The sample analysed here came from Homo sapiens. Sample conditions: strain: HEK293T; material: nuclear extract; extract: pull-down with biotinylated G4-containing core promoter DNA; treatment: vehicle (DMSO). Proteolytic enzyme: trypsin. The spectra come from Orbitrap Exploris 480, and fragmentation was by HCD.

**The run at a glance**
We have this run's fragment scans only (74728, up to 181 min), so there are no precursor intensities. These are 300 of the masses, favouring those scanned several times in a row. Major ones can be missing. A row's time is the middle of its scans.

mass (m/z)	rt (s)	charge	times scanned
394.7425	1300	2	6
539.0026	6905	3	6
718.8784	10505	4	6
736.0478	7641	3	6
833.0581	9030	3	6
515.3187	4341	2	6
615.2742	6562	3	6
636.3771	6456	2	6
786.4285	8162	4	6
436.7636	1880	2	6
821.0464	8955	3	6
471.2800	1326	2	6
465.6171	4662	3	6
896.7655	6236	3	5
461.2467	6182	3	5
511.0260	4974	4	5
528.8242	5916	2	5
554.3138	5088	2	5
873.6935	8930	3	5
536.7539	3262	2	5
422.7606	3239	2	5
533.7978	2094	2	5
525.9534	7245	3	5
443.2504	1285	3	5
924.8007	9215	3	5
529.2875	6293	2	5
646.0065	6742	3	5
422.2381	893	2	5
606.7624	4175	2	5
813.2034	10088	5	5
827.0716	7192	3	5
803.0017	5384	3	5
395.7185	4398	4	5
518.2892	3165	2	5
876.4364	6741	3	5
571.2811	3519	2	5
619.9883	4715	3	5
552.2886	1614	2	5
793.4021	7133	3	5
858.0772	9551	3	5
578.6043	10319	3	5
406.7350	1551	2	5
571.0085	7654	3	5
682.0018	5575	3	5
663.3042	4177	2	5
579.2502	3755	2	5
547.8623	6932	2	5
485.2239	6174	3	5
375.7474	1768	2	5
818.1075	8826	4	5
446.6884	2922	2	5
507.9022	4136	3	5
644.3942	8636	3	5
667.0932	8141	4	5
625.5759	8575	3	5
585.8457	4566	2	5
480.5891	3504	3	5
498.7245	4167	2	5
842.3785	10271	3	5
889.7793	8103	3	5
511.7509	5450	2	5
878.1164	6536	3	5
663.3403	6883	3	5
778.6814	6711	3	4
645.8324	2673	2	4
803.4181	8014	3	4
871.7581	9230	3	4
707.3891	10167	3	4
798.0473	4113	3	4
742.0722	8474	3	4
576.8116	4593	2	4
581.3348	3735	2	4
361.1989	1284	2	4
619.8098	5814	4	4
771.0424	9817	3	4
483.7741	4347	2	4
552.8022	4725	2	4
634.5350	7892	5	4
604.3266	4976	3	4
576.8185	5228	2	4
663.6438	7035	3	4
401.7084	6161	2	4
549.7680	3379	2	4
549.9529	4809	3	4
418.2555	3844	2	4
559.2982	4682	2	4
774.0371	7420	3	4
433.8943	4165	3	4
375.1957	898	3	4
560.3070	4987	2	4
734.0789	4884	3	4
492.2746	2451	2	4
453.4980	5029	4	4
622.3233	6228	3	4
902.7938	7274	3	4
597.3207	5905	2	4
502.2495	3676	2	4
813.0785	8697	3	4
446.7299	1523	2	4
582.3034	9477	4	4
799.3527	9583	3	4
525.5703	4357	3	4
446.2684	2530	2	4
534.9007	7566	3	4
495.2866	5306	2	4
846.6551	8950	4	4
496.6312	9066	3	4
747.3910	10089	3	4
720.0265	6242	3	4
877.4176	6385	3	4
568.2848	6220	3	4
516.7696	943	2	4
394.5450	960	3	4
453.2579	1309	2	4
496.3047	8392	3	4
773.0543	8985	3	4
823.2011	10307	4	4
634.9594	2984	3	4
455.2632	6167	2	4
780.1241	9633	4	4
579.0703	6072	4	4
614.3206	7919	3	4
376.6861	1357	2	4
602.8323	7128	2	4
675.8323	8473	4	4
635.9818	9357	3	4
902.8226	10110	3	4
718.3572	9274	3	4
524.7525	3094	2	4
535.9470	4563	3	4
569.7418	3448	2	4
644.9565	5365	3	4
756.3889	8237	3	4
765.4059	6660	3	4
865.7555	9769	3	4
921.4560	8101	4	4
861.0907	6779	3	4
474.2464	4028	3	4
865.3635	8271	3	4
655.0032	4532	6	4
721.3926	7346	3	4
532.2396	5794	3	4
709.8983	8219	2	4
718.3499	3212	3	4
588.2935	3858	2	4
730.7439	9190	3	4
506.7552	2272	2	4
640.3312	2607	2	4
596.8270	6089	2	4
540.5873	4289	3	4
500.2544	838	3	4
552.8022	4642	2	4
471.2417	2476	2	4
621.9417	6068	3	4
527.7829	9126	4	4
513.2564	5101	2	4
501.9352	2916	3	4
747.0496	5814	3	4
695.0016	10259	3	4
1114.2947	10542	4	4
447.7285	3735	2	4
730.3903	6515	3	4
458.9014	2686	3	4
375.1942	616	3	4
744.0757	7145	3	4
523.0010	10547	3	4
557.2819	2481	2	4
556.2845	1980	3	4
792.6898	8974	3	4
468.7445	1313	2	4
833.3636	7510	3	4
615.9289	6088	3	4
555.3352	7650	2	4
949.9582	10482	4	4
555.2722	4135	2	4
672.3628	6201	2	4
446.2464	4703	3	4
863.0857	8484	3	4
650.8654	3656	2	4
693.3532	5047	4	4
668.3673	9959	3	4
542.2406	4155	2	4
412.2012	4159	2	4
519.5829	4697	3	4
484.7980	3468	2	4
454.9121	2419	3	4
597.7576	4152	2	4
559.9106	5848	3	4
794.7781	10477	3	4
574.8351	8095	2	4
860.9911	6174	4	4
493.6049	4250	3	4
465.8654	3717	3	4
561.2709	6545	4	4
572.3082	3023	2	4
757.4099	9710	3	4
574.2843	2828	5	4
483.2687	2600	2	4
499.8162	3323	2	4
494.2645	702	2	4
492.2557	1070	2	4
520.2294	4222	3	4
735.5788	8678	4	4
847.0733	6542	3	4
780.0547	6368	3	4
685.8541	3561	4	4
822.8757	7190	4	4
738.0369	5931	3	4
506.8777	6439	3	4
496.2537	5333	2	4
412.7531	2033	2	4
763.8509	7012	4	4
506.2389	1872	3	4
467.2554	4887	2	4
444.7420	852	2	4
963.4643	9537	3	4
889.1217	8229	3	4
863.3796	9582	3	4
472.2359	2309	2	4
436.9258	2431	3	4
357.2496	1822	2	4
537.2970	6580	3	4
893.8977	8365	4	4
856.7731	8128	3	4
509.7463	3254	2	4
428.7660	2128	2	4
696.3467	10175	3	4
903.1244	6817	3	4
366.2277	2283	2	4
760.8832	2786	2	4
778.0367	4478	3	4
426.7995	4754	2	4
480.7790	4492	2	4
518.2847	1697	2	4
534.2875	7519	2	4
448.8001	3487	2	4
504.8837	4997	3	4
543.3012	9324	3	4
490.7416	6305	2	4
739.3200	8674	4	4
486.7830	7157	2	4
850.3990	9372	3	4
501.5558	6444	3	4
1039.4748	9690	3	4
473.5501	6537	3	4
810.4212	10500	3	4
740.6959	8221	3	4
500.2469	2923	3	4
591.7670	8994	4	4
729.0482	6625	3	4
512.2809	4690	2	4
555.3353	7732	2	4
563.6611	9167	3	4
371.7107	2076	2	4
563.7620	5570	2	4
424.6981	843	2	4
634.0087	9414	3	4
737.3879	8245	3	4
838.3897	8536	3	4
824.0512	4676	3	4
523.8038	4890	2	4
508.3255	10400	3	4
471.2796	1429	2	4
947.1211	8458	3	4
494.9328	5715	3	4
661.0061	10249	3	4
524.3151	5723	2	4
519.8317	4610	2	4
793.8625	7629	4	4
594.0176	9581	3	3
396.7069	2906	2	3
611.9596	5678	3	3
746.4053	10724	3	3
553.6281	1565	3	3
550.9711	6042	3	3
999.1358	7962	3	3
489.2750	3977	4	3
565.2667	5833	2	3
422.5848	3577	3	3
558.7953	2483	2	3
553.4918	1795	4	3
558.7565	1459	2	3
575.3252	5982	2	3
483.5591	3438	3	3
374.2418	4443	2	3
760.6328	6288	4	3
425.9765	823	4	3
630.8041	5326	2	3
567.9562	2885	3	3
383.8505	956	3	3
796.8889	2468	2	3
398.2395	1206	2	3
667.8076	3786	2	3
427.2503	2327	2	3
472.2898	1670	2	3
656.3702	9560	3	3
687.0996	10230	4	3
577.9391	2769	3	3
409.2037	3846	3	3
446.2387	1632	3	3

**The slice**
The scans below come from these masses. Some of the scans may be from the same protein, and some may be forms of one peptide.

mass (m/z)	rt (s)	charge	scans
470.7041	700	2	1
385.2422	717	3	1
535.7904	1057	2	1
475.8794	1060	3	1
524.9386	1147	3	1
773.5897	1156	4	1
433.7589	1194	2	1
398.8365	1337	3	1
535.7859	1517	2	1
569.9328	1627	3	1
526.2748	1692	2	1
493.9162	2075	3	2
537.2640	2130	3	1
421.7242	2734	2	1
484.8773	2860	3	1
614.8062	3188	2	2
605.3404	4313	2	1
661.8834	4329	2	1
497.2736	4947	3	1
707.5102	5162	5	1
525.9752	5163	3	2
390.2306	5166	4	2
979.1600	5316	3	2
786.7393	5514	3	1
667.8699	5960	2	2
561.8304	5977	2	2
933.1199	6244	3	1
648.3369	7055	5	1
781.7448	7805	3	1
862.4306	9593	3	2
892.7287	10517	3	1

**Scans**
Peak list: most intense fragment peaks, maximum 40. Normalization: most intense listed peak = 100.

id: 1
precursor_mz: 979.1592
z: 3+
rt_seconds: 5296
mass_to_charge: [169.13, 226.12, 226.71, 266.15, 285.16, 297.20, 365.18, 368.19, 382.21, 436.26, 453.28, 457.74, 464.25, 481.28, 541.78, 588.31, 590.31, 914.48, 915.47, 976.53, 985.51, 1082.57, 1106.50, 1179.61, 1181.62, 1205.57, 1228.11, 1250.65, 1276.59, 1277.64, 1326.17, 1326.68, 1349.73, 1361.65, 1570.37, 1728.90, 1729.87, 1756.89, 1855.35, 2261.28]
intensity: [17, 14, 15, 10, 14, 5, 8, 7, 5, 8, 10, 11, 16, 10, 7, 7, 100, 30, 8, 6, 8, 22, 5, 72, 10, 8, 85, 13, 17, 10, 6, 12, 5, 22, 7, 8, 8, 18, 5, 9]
Peak identities: 914.48 is y9, 457.74 is y9(2+), 1082.57 is y11, 541.78 is y11(2+), 1179.61 is y12, 590.31 is y12(2+), 1326.68 is y25(2+), 226.12 is b3, 266.15 is internal PAP
Ranked matches:
  GAPGAEHEPSLSSRHKNPAPPEGKPSSGR at M+1	55%
From: BLOC-1-related complex subunit 6 (BORCS6, Q96GS4), if the peptide is right

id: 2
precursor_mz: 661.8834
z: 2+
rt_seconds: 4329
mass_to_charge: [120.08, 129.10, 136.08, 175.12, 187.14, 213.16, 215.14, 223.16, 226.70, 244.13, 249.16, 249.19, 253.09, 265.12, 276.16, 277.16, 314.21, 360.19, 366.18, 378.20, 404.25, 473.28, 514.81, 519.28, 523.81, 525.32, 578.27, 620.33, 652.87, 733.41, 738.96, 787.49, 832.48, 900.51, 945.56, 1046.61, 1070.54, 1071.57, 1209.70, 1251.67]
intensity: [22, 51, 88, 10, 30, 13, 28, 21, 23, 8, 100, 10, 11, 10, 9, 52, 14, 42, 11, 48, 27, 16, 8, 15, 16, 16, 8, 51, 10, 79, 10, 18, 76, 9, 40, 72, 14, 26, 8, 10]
Peak identities: 276.16 is y2, 404.25 is y3, 519.28 is y4, 620.33 is y5, 733.41 is y6, 832.48 is y7, 945.56 is y8, 473.28 is y8(2+), 1046.61 is y9, 523.81 is y9(2+), 277.16 is b2, 378.20 is b3, 129.10 is y1-H2O, 514.81 is y9-H2O(2+), 360.19 is b3-H2O, 249.16 is a2, 652.87 is precursor-H2O(2+), 187.14 is internal TL-CO, 213.16 is internal LV, 215.14 is internal TL, 244.13 is internal DK, 265.12 is internal YT, 314.21 is internal TLV, 136.08 is imm(Y)
Ranked matches:
  LYTLVITDKEK	99%
From: Large ribosomal subunit protein eL38 (RPL38, P63173)

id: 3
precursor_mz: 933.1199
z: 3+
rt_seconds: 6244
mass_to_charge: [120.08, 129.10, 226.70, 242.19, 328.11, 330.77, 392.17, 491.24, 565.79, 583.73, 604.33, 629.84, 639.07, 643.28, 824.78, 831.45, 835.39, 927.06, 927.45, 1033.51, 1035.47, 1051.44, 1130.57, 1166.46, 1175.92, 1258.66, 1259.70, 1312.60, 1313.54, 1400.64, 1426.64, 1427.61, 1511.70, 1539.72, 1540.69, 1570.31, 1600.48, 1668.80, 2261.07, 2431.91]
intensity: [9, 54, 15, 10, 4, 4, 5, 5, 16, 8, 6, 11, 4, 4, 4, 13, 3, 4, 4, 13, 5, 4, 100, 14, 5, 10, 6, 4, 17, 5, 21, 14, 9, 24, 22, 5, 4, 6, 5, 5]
Peak identities: 392.17 is y3, 491.24 is y4, 604.33 is y5, 831.45 is y7, 1033.51 is y9, 1130.57 is y10, 565.79 is y10(2+), 1258.66 is y11, 629.84 is y11(2+), 1051.44 is b8, 1166.46 is b9, 583.73 is b9(2+), 1313.54 is b10, 1539.72 is b12, 328.11 is b3-H2O, 1511.70 is a12, 927.45 is precursor-NH3(3+), 242.19 is internal IK, 120.08 is imm(F)
Ranked matches:
  DTEQYEREDFLIKPSDNLIVC[+57.0215]GR	90%
From: Periodic tryptophan protein 1 homolog (PWP1, Q13610)

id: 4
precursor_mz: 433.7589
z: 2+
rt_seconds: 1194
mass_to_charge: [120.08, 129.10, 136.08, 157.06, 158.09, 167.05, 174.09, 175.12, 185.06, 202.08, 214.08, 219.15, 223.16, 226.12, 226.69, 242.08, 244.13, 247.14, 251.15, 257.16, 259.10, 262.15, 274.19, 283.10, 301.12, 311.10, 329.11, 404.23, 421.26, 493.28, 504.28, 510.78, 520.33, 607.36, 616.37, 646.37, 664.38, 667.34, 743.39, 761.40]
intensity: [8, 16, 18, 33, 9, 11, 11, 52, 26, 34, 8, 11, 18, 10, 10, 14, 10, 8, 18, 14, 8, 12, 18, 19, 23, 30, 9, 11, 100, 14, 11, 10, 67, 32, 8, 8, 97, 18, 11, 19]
Peak identities: 616.37 is y5, 251.15 is b2, 493.28 is b4, 247.14 is b4(2+), 129.10 is y1-H2O, 244.13 is y2-NH3, 223.16 is a2
Ranked matches:
  HLLELNK	85%
From: Centromere protein H (CENPH, Q9H3R5)

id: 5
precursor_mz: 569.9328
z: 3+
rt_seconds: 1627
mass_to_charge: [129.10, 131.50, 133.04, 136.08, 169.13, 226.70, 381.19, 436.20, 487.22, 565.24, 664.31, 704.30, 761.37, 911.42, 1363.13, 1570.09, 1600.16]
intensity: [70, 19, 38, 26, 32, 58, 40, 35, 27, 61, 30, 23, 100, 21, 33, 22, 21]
Peak identities: 436.20 is y3, 565.24 is y4, 664.31 is y5, 761.37 is y6, 381.19 is y6(2+), 704.30 is y11(2+), 487.22 is internal PPYE, 133.04 is imm(C(cam)), 136.08 is imm(Y)
Ranked matches:
  ATKPPYEC[+57.0215]PVETC[+57.0215]R	90%
From: Peregrin (BRPF1, P55201)

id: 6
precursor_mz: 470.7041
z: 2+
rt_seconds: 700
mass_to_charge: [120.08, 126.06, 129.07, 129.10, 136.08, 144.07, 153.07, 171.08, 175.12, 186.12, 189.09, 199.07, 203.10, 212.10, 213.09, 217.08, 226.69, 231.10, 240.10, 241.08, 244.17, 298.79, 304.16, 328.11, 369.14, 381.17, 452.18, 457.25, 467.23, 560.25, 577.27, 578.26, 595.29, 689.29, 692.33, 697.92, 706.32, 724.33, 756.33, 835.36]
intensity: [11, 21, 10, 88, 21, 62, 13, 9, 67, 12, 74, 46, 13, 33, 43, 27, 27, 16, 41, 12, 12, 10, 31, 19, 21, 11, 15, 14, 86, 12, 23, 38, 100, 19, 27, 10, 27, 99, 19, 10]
Peak identities: 175.12 is y1, 304.16 is y2, 467.23 is y3, 595.29 is y4, 724.33 is y5, 217.08 is b2, 577.27 is y4-H2O, 578.26 is y4-NH3, 706.32 is y5-H2O, 199.07 is b2-H2O, 328.11 is b3-H2O, 189.09 is a2, 203.10 is internal TE-CO, 213.09 is internal TE-H2O, 231.10 is internal TE, 136.08 is imm(Y)
Ranked matches:
  DTEQYER	99%
From: Periodic tryptophan protein 1 homolog (PWP1, Q13610)

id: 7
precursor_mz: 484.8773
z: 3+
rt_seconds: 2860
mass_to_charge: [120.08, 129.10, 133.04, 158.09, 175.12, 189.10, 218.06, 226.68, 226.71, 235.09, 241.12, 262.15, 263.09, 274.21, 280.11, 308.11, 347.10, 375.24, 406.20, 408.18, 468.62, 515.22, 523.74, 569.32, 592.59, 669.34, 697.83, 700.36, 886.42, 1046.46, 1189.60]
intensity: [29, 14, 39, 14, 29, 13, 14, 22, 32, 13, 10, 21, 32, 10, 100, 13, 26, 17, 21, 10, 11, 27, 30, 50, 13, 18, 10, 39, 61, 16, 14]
Peak identities: 175.12 is y1, 262.15 is y2, 375.24 is y3, 569.32 is y5, 700.36 is y6, 886.42 is y8, 1046.46 is y9, 523.74 is y9(2+), 308.11 is b2, 158.09 is y1-NH3, 406.20 is y7-H2O(2+), 515.22 is y9-NH3(2+), 133.04 is a1, 280.11 is a2, 218.06 is internal C[+57.0215]G, 347.10 is internal C[+57.0215]GE, 120.08 is imm(F)
Ranked matches:
  C[+57.0215]FVC[+57.0215]GEMGHLSR	99%
From: Zinc finger CCHC domain-containing protein 9 (ZCCHC9, Q8N567)

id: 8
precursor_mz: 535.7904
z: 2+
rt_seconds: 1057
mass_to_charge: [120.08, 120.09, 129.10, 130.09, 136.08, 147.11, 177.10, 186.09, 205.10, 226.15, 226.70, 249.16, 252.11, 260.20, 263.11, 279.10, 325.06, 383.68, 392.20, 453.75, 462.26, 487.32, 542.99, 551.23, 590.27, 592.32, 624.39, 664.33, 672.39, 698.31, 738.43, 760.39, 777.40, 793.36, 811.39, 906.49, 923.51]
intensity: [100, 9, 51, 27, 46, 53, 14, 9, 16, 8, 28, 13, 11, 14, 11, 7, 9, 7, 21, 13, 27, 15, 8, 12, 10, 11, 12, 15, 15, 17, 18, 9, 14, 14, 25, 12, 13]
Peak identities: 147.11 is y1, 260.20 is y2, 487.32 is y4, 624.39 is y5, 738.43 is y6, 923.51 is y8, 462.26 is y8(2+), 205.10 is b2, 698.31 is b6, 811.39 is b7, 129.10 is y1-H2O, 130.09 is y1-NH3, 906.49 is y8-NH3, 453.75 is y8-NH3(2+), 793.36 is b7-H2O, 177.10 is a2, 186.09 is internal GQ, 252.11 is internal NH, 120.08 is imm(F)
Ranked matches:
  FGQNHNLLK	99%
From: Zinc finger protein 629 (ZNF629, Q9UEG4)

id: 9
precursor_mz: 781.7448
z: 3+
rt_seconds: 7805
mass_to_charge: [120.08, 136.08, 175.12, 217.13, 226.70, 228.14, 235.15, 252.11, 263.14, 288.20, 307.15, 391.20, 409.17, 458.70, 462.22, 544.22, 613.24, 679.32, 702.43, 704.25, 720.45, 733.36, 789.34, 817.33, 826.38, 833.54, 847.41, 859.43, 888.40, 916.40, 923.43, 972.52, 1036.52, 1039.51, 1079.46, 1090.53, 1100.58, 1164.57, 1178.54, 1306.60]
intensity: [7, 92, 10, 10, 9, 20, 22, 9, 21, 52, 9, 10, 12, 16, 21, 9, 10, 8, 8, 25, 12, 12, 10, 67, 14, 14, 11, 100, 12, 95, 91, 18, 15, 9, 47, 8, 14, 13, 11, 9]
Peak identities: 307.15 is y2, 1039.51 is y9, 720.45 is b7, 833.54 is b8, 702.43 is b7-H2O, 120.08 is imm(F)
Ranked matches:
  HLVGLTVIPDSTAGC[+57.0215]VFGVIC[+57.0215]K	60%
From: Testis-expressed protein 10 (TEX10, Q9NXF1), if the peptide is right
Another precursor seems to contribute: HNYEC[+57.0215]LVYVQLPFM[+15.9949]EDLR (3+), giving 175.12 is y1, 252.11 is b2, 288.20 is y2, 544.22 is b4, 704.25 is b5, 817.33 is b6, 826.38 is y6, 916.40 is b7, 923.43 is y7, 1036.52 is y8, 1079.46 is b8, 1164.57 is y9, 1178.54 is b9

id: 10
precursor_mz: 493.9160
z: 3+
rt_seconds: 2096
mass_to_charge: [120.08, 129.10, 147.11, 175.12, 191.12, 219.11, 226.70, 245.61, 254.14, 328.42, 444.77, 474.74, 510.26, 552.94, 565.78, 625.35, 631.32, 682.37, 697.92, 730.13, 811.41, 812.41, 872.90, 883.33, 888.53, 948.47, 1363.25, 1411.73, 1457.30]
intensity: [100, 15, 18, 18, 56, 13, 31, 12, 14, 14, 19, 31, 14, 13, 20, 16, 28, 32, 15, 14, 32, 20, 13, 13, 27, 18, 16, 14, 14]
Peak identities: 175.12 is y1, 682.37 is y5, 811.41 is y6, 948.47 is y7, 474.74 is y7(2+), 510.26 is y8(2+), 631.32 is y10(2+), 219.11 is b2, 565.78 is y9-H2O(2+), 191.12 is a2, 120.08 is imm(F)
Ranked matches:
  AFLEAHELEQHR	99%
From: Zinc finger protein 629 (ZNF629, Q9UEG4)

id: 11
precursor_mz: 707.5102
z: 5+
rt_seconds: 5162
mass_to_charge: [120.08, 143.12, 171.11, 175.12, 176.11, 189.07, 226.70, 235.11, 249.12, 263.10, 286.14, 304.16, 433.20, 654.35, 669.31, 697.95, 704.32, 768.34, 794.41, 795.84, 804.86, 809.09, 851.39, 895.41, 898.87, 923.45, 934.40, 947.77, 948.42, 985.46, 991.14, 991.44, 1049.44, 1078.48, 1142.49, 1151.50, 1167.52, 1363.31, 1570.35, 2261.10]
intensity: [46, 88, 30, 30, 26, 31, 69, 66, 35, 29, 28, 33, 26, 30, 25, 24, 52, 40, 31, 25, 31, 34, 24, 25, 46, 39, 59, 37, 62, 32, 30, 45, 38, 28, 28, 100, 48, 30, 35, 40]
Peak identities: 175.12 is y1, 304.16 is y2, 433.20 is y3, 704.32 is y6, 1049.44 is y9, 898.87 is y16(2+), 934.40 is y17(2+), 1151.50 is y21(2+), 851.39 is y23(3+), 947.77 is y26(3+), 189.07 is b2, 991.44 is b28(3+), 1142.49 is y21-H2O(2+), 768.34 is b14-H2O(2+), 143.12 is internal GI-CO, 171.11 is internal GI, 235.11 is internal DF-CO, 263.10 is internal DF, 286.14 is internal GID, 120.08 is imm(F)
Ranked matches:
  MGIDFETGMHIPHSLAGDEATHHTEDAAEEER	90%
From: Peregrin (BRPF1, P55201)

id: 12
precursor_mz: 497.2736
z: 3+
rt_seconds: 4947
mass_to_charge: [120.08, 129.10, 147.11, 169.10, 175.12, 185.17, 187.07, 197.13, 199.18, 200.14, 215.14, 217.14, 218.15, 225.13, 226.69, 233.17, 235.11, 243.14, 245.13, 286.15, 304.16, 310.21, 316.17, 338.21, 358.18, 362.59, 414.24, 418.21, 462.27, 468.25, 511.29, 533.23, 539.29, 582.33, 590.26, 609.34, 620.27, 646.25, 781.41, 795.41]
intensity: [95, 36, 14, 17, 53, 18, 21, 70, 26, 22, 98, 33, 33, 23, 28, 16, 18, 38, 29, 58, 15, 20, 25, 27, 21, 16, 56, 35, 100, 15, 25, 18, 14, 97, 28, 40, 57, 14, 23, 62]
Peak identities: 147.11 is y1, 218.15 is y2, 462.27 is y4, 609.34 is y5, 795.41 is y7, 200.14 is b2, 414.24 is b4, 511.29 is b5, 582.33 is b6, 129.10 is y1-H2O, 316.17 is internal PFA, 468.25 is internal PALGE, 120.08 is imm(F)
Ranked matches:
  AKVDPALGEFPFAK	99%
From: Zinc finger CCHC domain-containing protein 9 (ZCCHC9, Q8N567)

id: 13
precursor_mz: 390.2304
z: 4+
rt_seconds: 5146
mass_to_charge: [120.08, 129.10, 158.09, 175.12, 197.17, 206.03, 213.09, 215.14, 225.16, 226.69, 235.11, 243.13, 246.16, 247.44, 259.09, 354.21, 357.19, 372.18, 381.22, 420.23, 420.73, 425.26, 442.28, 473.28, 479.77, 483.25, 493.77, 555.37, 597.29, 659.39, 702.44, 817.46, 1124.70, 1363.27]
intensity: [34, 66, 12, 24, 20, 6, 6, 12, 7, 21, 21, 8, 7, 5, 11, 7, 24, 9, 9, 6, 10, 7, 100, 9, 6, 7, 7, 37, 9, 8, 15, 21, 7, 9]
Peak identities: 175.12 is y1, 246.16 is y2, 442.28 is y4, 555.37 is y5, 702.44 is y6, 817.46 is y7, 473.28 is y8(2+), 158.09 is y1-NH3, 425.26 is y4-NH3, 225.16 is b2-NH3, 354.21 is b3-NH3, 483.25 is b4-NH3, 420.23 is b7-NH3(2+), 493.77 is b8-NH3(2+), 215.14 is internal IE-CO, 243.13 is internal IE, 259.09 is internal EE, 372.18 is internal IEE, 120.08 is imm(F)
Ranked matches:
  KIEEIKDFLLT[-18.0106]AR	90%
From: Large ribosomal subunit protein eL38 (RPL38, P63173)

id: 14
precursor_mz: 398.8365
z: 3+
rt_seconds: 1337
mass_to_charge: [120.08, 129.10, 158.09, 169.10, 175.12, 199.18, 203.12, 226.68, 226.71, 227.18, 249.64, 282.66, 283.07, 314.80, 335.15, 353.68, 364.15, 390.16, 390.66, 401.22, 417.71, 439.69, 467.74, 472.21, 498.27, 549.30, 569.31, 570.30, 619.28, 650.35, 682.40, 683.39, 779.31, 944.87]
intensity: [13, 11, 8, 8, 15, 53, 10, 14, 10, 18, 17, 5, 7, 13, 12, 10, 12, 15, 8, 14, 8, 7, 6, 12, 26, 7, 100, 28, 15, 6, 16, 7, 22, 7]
Peak identities: 175.12 is y1, 335.15 is y2, 472.21 is y3, 619.28 is y4, 779.31 is y5, 390.16 is y5(2+), 439.69 is y6(2+), 158.09 is a2, 120.08 is imm(F)
Ranked matches:
  NAMVC[+57.0215]FHC[+57.0215]R	99%
From: Zinc finger CCHC domain-containing protein 9 (ZCCHC9, Q8N567)

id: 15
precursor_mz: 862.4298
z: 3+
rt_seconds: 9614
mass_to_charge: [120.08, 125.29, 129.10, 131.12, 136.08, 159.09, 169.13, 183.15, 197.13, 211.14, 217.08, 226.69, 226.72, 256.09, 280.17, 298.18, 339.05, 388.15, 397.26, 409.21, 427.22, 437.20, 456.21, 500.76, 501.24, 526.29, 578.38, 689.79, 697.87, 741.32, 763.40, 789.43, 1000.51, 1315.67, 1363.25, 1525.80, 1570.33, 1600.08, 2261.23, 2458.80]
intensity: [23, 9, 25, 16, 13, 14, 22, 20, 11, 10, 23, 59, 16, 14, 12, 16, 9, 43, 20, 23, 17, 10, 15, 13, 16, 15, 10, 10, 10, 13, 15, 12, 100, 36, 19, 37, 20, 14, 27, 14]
Peak identities: 397.26 is y3, 1000.51 is y8, 500.76 is y8(2+), 1315.67 is y11, 1525.80 is y13, 763.40 is y13(2+), 217.08 is b2, 388.15 is b4, 501.24 is b5, 129.10 is y1-H2O, 256.09 is b3-H2O, 183.15 is internal PL-CO, 211.14 is internal PL, 298.18 is internal PLS, 427.22 is internal PLSE, 526.29 is internal PLSEV, 741.32 is internal PDYLDH, 120.08 is imm(F), 136.08 is imm(Y)
Ranked matches:
  DTGNIFSEPVPLSEVPDYLDHIK	90%
From: Peregrin (BRPF1, P55201)

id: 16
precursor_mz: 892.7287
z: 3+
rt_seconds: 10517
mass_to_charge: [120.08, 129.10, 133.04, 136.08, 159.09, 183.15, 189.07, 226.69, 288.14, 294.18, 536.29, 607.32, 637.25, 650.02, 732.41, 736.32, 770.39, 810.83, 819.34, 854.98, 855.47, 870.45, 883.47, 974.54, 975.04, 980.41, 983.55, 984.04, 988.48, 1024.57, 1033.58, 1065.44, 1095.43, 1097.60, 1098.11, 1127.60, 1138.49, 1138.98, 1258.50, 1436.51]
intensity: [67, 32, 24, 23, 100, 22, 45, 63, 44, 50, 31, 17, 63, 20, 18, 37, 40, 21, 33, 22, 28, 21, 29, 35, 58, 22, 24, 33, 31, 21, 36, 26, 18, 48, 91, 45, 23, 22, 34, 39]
Peak identities: 536.29 is y5, 607.32 is y6, 770.39 is y7, 883.47 is y8, 1127.60 is y10, 1138.49 is y19(2+), 189.07 is b2, 288.14 is b3, 1436.51 is b12, 129.10 is y1-H2O, 120.08 is imm(F), 133.04 is imm(C(cam)), 136.08 is imm(Y)
Ranked matches:
  MGVLFC[+57.0215]SSC[+57.0215]C[+57.0215]PDLPFIYAFGGQK plus a sodium ion in place of a proton (+21.982 Da), site not determined	40%
From: Periodic tryptophan protein 1 homolog (PWP1, Q13610), if the peptide is right

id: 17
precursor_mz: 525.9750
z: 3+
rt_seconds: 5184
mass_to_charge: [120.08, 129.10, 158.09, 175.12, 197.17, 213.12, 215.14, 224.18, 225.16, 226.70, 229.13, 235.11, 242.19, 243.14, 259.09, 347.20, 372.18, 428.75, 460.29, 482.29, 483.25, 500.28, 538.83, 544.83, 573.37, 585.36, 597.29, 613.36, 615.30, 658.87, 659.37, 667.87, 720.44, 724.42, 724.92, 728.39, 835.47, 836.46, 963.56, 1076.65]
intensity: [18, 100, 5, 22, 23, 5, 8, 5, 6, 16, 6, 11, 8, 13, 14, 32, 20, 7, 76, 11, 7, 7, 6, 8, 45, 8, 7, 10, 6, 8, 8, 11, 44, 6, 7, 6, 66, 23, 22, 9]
Compared with scan 13, the neutral mass is about 18.01 Da heavier. Shared peaks include scan 13's y1. Shifted by that mass, divided by the ion's charge: that scan's y4 to 460.29, y5 to 573.37, y6 to 720.44, y7 to 835.47, y8(2+) to 482.29.
Peak identities: 175.12 is y1, 347.20 is y3, 460.29 is y4, 573.37 is y5, 720.44 is y6, 835.47 is y7, 963.56 is y8, 482.29 is y8(2+), 1076.65 is y9, 538.83 is y9(2+), 667.87 is y11(2+), 724.42 is y12(2+), 242.19 is b2, 500.28 is b4, 613.36 is b5, 158.09 is y1-NH3, 229.13 is y2-NH3, 658.87 is y11-H2O(2+), 224.18 is b2-H2O, 225.16 is b2-NH3, 483.25 is b4-NH3, 585.36 is a5, 215.14 is internal LT, 243.14 is internal IE, 259.09 is internal EE, 372.18 is internal IEE, 120.08 is imm(F), 659.37 is y11-H2O(2+) isotope, 724.92 is y12(2+) isotope
Ranked matches:
  KIEEIKDFLLTAR	99%
From: Large ribosomal subunit protein eL38 (RPL38, P63173)

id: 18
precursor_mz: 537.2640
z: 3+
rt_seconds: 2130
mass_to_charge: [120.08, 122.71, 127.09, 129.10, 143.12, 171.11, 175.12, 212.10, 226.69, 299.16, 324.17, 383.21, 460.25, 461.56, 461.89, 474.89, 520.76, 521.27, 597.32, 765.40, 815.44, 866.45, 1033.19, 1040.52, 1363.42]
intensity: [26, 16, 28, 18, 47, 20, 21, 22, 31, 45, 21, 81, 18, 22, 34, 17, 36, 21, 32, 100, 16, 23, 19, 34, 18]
Peak identities: 175.12 is y1, 460.25 is y4, 597.32 is y5, 299.16 is y5(2+), 765.40 is y7, 383.21 is y7(2+), 866.45 is y8, 1040.52 is y10, 520.76 is y10(2+), 461.56 is y13(3+), 171.11 is b2, 143.12 is a2, 212.10 is internal PN, 461.89 is y13(3+) isotope
Ranked matches:
  GLGPNMSSTPAHEVGR	90%
From: Peregrin (BRPF1, P55201)

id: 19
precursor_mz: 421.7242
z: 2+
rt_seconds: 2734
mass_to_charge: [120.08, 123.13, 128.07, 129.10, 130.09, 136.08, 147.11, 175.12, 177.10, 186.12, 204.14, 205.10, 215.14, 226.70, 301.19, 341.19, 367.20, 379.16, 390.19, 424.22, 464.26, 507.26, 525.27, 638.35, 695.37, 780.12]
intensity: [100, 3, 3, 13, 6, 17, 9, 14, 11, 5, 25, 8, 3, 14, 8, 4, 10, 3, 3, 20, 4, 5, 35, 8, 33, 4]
Peak identities: 147.11 is y1, 204.14 is y2, 367.20 is y3, 424.22 is y4, 525.27 is y5, 638.35 is y6, 695.37 is y7, 205.10 is b2, 129.10 is y1-H2O, 130.09 is y1-NH3, 186.12 is y2-H2O, 507.26 is y5-H2O, 177.10 is a2, 215.14 is internal IT, 379.16 is internal TGYG, 120.08 is imm(F), 136.08 is imm(Y)
Ranked matches:
  FGITGYGK	99%
From: 40S small subunit processome assembly factor 1 (FSAF1, Q8NDD1)

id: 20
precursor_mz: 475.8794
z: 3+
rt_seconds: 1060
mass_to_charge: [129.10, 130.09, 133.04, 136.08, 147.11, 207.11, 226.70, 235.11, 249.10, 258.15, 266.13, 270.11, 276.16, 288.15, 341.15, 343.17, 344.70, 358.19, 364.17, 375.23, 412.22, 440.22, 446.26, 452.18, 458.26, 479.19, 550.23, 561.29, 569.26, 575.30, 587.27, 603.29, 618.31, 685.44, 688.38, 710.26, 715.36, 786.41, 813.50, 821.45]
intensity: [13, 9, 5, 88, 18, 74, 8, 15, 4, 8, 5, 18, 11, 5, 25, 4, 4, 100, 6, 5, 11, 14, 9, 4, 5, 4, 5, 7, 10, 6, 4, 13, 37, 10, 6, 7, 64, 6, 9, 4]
Peak identities: 147.11 is y1, 364.17 is y3, 479.19 is y4, 550.23 is y5, 710.26 is y6, 343.17 is b3, 440.22 is b4, 603.29 is b5, 129.10 is y1-H2O, 130.09 is y1-NH3, 133.04 is imm(C(cam)), 136.08 is imm(Y)
Ranked matches:
  GERPYIC[+57.0215]ADC[+57.0215]GK	99%
From: Zinc finger protein 629 (ZNF629, Q9UEG4)
Another precursor seems to contribute: YAPGDAVEK (2+), giving 235.11 is b2, 276.16 is y2, 375.23 is y3, 446.26 is y4, 561.29 is y5, 618.31 is y6, 715.36 is y7, 786.41 is y8

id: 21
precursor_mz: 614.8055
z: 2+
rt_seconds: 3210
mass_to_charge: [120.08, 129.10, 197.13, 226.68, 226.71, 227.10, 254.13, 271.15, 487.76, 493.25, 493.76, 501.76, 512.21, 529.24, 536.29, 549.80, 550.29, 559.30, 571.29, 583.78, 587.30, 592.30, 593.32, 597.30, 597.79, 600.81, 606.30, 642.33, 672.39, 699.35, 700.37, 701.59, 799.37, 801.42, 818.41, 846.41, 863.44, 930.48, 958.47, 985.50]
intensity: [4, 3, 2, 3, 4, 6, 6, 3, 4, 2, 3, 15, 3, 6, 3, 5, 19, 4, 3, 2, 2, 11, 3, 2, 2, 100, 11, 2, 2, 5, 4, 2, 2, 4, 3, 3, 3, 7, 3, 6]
Peak identities: 529.24 is y4, 642.33 is y5, 699.35 is y6, 587.30 is b6, 700.37 is b7, 606.30 is precursor-NH3(2+)
Ranked matches:
  TGSRQGIEMHL	40%
From: Beta-2-syntrophin (SNTB2, Q13425), if the peptide is right

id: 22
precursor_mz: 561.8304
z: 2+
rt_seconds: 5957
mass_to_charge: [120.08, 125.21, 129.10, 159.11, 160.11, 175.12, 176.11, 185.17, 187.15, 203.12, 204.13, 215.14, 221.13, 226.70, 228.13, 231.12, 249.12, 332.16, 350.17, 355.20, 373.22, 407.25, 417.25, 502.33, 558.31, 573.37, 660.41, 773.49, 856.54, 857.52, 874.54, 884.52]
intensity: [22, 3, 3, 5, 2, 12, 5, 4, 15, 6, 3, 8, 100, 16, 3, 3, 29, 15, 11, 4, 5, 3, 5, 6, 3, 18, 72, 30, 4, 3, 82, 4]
Peak identities: 175.12 is y1, 502.33 is y4, 573.37 is y5, 660.41 is y6, 773.49 is y7, 874.54 is y8, 249.12 is b2, 350.17 is b3, 857.52 is y8-NH3, 231.12 is b2-H2O, 332.16 is b3-H2O, 221.13 is a2, 187.15 is internal TL-CO, 215.14 is internal TL, 120.08 is imm(F)
Ranked matches:
  TFTLSATLLR	99%
From: Zinc finger protein 629 (ZNF629, Q9UEG4)

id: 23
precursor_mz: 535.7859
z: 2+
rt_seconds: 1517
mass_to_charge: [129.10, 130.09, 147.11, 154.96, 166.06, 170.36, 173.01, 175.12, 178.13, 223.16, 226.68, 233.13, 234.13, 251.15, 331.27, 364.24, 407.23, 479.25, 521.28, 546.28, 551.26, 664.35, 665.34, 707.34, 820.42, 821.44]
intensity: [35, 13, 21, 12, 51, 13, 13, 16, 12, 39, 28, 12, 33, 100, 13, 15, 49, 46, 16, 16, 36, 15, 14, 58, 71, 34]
Peak identities: 147.11 is y1, 407.23 is y3, 521.28 is y4, 707.34 is y6, 820.42 is y7, 479.25 is y8(2+), 251.15 is b2, 364.24 is b3, 664.35 is b6, 129.10 is y1-H2O, 130.09 is y1-NH3, 223.16 is a2
Ranked matches:
  IHIGENPYK	99%
From: Zinc finger protein 629 (ZNF629, Q9UEG4)

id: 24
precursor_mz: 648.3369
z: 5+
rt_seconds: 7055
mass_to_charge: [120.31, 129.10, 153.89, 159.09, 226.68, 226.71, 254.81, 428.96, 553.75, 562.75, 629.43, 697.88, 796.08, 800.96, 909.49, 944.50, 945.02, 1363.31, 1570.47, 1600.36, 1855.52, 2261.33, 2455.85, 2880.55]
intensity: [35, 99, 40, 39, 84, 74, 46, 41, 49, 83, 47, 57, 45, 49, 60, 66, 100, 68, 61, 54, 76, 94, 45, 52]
Peak identities: 629.43 is y6, 800.96 is y14(2+), 944.50 is y17(2+), 562.75 is b10(2+), 129.10 is y1-H2O, 553.75 is b10-H2O(2+)
Ranked matches:
  QNSQMVHNGQIIATDSEEVREEIAVALKK	60%
From: Zinc finger CCHC domain-containing protein 9 (ZCCHC9, Q8N567), if the peptide is right

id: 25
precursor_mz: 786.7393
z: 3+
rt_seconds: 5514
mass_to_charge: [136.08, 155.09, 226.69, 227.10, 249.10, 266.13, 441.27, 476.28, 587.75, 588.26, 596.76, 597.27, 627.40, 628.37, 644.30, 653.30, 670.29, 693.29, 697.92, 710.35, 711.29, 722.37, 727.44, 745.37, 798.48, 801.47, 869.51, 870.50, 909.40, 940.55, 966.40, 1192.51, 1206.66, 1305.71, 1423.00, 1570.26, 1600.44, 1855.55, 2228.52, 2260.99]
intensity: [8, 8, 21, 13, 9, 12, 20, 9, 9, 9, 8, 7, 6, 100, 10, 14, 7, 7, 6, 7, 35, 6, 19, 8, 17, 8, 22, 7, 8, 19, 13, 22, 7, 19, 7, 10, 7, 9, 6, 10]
Peak identities: 628.37 is y6, 727.44 is y7, 798.48 is y8, 869.51 is y9, 940.55 is y10, 711.29 is b7, 909.40 is b9, 966.40 is b10, 1192.51 is b12, 596.76 is b12(2+), 653.30 is b13(2+), 745.37 is b15(2+), 587.75 is b12-H2O(2+), 644.30 is b13-H2O(2+), 227.10 is internal PE
Ranked matches:
  HC[+57.0215]APSGTPTGPEILAAAVPPSSLK	90%
From: 40S small subunit processome assembly factor 1 (FSAF1, Q8NDD1)

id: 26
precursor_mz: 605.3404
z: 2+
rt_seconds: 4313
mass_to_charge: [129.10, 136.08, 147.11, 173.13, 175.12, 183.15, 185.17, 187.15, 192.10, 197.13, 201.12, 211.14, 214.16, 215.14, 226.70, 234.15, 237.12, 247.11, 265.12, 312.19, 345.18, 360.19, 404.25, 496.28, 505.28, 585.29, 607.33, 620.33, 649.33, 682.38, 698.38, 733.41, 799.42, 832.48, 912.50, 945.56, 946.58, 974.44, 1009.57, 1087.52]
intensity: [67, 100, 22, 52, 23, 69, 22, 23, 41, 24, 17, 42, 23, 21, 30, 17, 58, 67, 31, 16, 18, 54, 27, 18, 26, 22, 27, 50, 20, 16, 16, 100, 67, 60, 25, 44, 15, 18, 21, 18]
Relative to scan 2, the neutral mass is about 113.09 Da lighter. Recurring here: that scan's y3, y5, y6, y7 and y8. Shifted by that mass: that scan's b3 to 265.12 (b2 here).
Peak identities: 147.11 is y1, 404.25 is y3, 620.33 is y5, 733.41 is y6, 832.48 is y7, 945.56 is y8, 265.12 is b2, 129.10 is y1-H2O, 247.11 is b2-H2O, 360.19 is b3-H2O, 237.12 is a2, 187.15 is internal TL-CO, 197.13 is internal TL-H2O, 215.14 is internal TL, 345.18 is internal TDK, 136.08 is imm(Y)
Ranked matches:
  YTLVITDKEK	99%
From: Large ribosomal subunit protein eL38 (RPL38, P63173)

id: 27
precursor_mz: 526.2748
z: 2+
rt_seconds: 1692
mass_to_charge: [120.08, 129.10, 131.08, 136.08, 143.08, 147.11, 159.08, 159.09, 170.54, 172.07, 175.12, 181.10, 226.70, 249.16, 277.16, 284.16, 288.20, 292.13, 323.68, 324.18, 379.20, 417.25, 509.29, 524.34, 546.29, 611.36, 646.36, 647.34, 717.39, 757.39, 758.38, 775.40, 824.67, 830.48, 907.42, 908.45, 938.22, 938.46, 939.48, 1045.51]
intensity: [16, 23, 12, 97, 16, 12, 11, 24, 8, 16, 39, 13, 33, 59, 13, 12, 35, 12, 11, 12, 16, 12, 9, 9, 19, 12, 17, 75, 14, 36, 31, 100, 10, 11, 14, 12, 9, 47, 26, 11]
Peak identities: 175.12 is y1, 288.20 is y2, 417.25 is y3, 546.29 is y4, 647.34 is y5, 775.40 is y6, 938.46 is y7, 277.16 is b2, 757.39 is y6-H2O, 758.38 is y6-NH3, 379.20 is y6-H2O(2+), 249.16 is a2, 292.13 is internal YQ, 136.08 is imm(Y)
Ranked matches:
  IYQTEELR	99%
From: Testis-expressed protein 10 (TEX10, Q9NXF1)

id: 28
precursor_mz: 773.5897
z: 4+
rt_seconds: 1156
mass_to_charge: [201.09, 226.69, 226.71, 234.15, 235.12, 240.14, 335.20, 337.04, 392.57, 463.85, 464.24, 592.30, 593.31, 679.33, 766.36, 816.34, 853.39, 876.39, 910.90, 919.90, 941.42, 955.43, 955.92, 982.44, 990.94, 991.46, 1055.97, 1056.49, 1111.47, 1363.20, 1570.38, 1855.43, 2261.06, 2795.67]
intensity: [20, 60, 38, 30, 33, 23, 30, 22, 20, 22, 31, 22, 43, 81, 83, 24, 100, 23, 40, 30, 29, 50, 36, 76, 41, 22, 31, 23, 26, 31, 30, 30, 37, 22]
Peak identities: 234.15 is y2, 335.20 is y3, 464.24 is y4, 592.30 is y5, 679.33 is y6, 766.36 is y7, 853.39 is y8, 982.44 is y9, 1111.47 is y10, 593.31 is b6, 876.39 is b17(2+), 919.90 is b18(2+), 955.43 is b19(2+), 990.94 is b20(2+), 240.14 is b3-H2O, 910.90 is b18-H2O(2+), 201.09 is internal AE, 235.12 is internal PH
Ranked matches:
  GSLTPHPAAC[+57.0215]DKDGQTDSAAEESSSQETSK	90%
From: Peregrin (BRPF1, P55201)

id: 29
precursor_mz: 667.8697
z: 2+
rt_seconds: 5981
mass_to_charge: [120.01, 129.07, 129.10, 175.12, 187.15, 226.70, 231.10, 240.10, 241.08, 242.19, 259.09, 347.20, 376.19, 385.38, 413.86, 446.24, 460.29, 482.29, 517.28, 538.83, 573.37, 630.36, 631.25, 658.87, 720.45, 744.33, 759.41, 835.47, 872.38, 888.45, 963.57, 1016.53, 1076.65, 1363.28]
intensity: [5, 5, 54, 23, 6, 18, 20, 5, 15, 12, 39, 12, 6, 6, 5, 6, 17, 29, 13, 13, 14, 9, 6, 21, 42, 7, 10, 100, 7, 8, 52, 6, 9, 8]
Against scan 17, this peptide measures about 241.18 Da lighter. The peaks in common include scan 17's y4, y5, y6, y7, y8, y8(2+), y9 and y9(2+). Moved by the same mass: that scan's b4 to 259.09 (b2 here).
Peak identities: 175.12 is y1, 347.20 is y3, 460.29 is y4, 573.37 is y5, 720.45 is y6, 835.47 is y7, 963.57 is y8, 482.29 is y8(2+), 1076.65 is y9, 538.83 is y9(2+), 259.09 is b2, 241.08 is b2-H2O, 231.10 is a2, 658.87 is precursor-H2O(2+), 242.19 is internal IK, 376.19 is internal DFL
Ranked matches:
  EEIKDFLLTAR	99%
From: Large ribosomal subunit protein eL38 (RPL38, P63173)

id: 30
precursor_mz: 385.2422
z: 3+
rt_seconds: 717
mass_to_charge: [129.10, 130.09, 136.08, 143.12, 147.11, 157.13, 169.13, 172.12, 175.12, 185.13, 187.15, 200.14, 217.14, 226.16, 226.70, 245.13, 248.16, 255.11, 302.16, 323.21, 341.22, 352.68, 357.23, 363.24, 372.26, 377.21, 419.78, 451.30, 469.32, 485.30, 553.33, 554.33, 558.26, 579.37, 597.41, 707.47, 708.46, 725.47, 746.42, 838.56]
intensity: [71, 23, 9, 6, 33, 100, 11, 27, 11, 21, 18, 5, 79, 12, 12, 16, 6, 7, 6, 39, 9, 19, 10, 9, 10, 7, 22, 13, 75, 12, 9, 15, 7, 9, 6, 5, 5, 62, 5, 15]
Peak identities: 147.11 is y1, 372.26 is y3, 469.32 is y4, 597.41 is y5, 725.47 is y7, 363.24 is y7(2+), 838.56 is y8, 419.78 is y8(2+), 485.30 is y9(2+), 185.13 is b2, 129.10 is y1-H2O, 130.09 is y1-NH3, 451.30 is y4-H2O, 157.13 is a2, 200.14 is internal AK, 217.14 is internal IM-CO, 226.16 is internal KP, 245.13 is internal IM, 302.16 is internal MLG, 323.21 is internal KPP
Ranked matches:
  AIMLGAKPPKK	99%
From: 40S small subunit processome assembly factor 1 (FSAF1, Q8NDD1)

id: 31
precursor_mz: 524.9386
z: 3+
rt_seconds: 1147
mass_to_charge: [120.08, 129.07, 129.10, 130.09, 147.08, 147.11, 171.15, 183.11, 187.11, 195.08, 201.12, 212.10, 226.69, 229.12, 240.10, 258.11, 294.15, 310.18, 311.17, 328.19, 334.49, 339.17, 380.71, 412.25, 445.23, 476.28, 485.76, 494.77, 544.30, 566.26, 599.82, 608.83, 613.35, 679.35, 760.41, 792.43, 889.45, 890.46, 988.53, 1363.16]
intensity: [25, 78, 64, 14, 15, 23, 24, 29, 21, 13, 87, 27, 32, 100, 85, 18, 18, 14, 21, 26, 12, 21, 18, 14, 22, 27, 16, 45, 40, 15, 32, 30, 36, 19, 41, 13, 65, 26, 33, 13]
Peak identities: 147.11 is y1, 476.28 is y4, 613.35 is y5, 760.41 is y6, 380.71 is y6(2+), 889.45 is y7, 445.23 is y7(2+), 988.53 is y8, 494.77 is y8(2+), 544.30 is y9(2+), 608.83 is y10(2+), 258.11 is b2, 129.10 is y1-H2O, 130.09 is y1-NH3, 485.76 is y8-H2O(2+), 599.82 is y10-H2O(2+), 240.10 is b2-H2O, 339.17 is b3-H2O, 201.12 is internal VE-CO, 229.12 is internal VE, 310.18 is internal VEV-H2O, 328.19 is internal VEV, 120.08 is imm(F)
Ranked matches:
  EQVEVVEFHSNKK	99%
From: 40S small subunit processome assembly factor 1 (FSAF1, Q8NDD1)

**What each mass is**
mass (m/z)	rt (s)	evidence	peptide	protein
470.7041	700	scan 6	DTEQYER	PWP1
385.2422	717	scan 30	AIMLGAKPPKK	FSAF1
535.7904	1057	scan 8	FGQNHNLLK	ZNF629
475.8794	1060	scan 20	GERPYIC[+57.0215]ADC[+57.0215]GK	ZNF629
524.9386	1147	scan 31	EQVEVVEFHSNKK	FSAF1
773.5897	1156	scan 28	GSLTPHPAAC[+57.0215]DKDGQTDSAAEESSSQETSK	BRPF1
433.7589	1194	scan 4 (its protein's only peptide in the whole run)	HLLELNK	CENPH (rests on one peptide)
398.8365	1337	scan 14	NAMVC[+57.0215]FHC[+57.0215]R	ZCCHC9
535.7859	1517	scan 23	IHIGENPYK	ZNF629
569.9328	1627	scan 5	ATKPPYEC[+57.0215]PVETC[+57.0215]R	BRPF1
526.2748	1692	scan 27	IYQTEELR	TEX10
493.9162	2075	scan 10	AFLEAHELEQHR	ZNF629
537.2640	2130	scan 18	GLGPNMSSTPAHEVGR	BRPF1
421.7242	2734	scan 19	FGITGYGK	FSAF1
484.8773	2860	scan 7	C[+57.0215]FVC[+57.0215]GEMGHLSR	ZCCHC9
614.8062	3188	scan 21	TGSRQGIEMHL (only a guess)	SNTB2, if the peptide is right
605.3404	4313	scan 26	YTLVITDKEK	RPL38
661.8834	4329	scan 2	LYTLVITDKEK	RPL38
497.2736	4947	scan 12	AKVDPALGEFPFAK	ZCCHC9
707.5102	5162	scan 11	MGIDFETGMHIPHSLAGDEATHHTEDAAEEER	BRPF1
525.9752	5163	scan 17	KIEEIKDFLLTAR	RPL38
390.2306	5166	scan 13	KIEEIKDFLLT[-18.0106]AR	RPL38
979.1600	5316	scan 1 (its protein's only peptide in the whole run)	GAPGAEHEPSLSSRHKNPAPPEGKPSSGR at M+1 (uncertain)	BORCS6, if the peptide is right (rests on one peptide)
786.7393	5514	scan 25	HC[+57.0215]APSGTPTGPEILAAAVPPSSLK	FSAF1
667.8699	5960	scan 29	EEIKDFLLTAR	RPL38
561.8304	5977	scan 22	TFTLSATLLR	ZNF629
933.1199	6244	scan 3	DTEQYEREDFLIKPSDNLIVC[+57.0215]GR	PWP1
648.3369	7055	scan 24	QNSQMVHNGQIIATDSEEVREEIAVALKK (uncertain)	ZCCHC9, if the peptide is right
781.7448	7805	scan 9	HLVGLTVIPDSTAGC[+57.0215]VFGVIC[+57.0215]K (uncertain)	TEX10, if the peptide is right
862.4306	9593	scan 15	DTGNIFSEPVPLSEVPDYLDHIK	BRPF1
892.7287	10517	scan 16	MGVLFC[+57.0215]SSC[+57.0215]C[+57.0215]PDLPFIYAFGGQK plus a sodium ion in place of a proton (+21.982 Da), site not determined (only a guess)	PWP1, if the peptide is right

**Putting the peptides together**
- Scans 2, 13, 17, 26 and 29: 4 peptides of Large ribosomal subunit protein eL38 (RPL38, P63173). These scans cover residues 4-16 and 42-52 of its 70 residues.
- Scans 3 and 6: 2 peptides of Periodic tryptophan protein 1 homolog (PWP1, Q13610). These scans cover residues 134-156 of its 501 residues. Scan 16 may belong here too.
- Scans 5, 11, 15, 18 and 28: 5 peptides of Peregrin (BRPF1, P55201). These scans cover residues 16-29, 648-670, 739-770 and 843-888 of its 1214 residues.
- Scans 7, 12 and 14: 3 peptides of Zinc finger CCHC domain-containing protein 9 (ZCCHC9, Q8N567). These scans cover residues 126-134 and 172-197 of its 271 residues. Scan 24 may belong here too.
- Scans 8, 10, 20, 22 and 23: 5 peptides of Zinc finger protein 629 (ZNF629, Q9UEG4). These scans cover residues 299-307, 382-391, 426-437, 522-533 and 590-598 of its 869 residues.
- Scans 19, 25, 30 and 31: 4 peptides of 40S small subunit processome assembly factor 1 (FSAF1, Q8NDD1). These scans cover residues 99-122, 126-138, 178-185 and 196-206 of its 293 residues.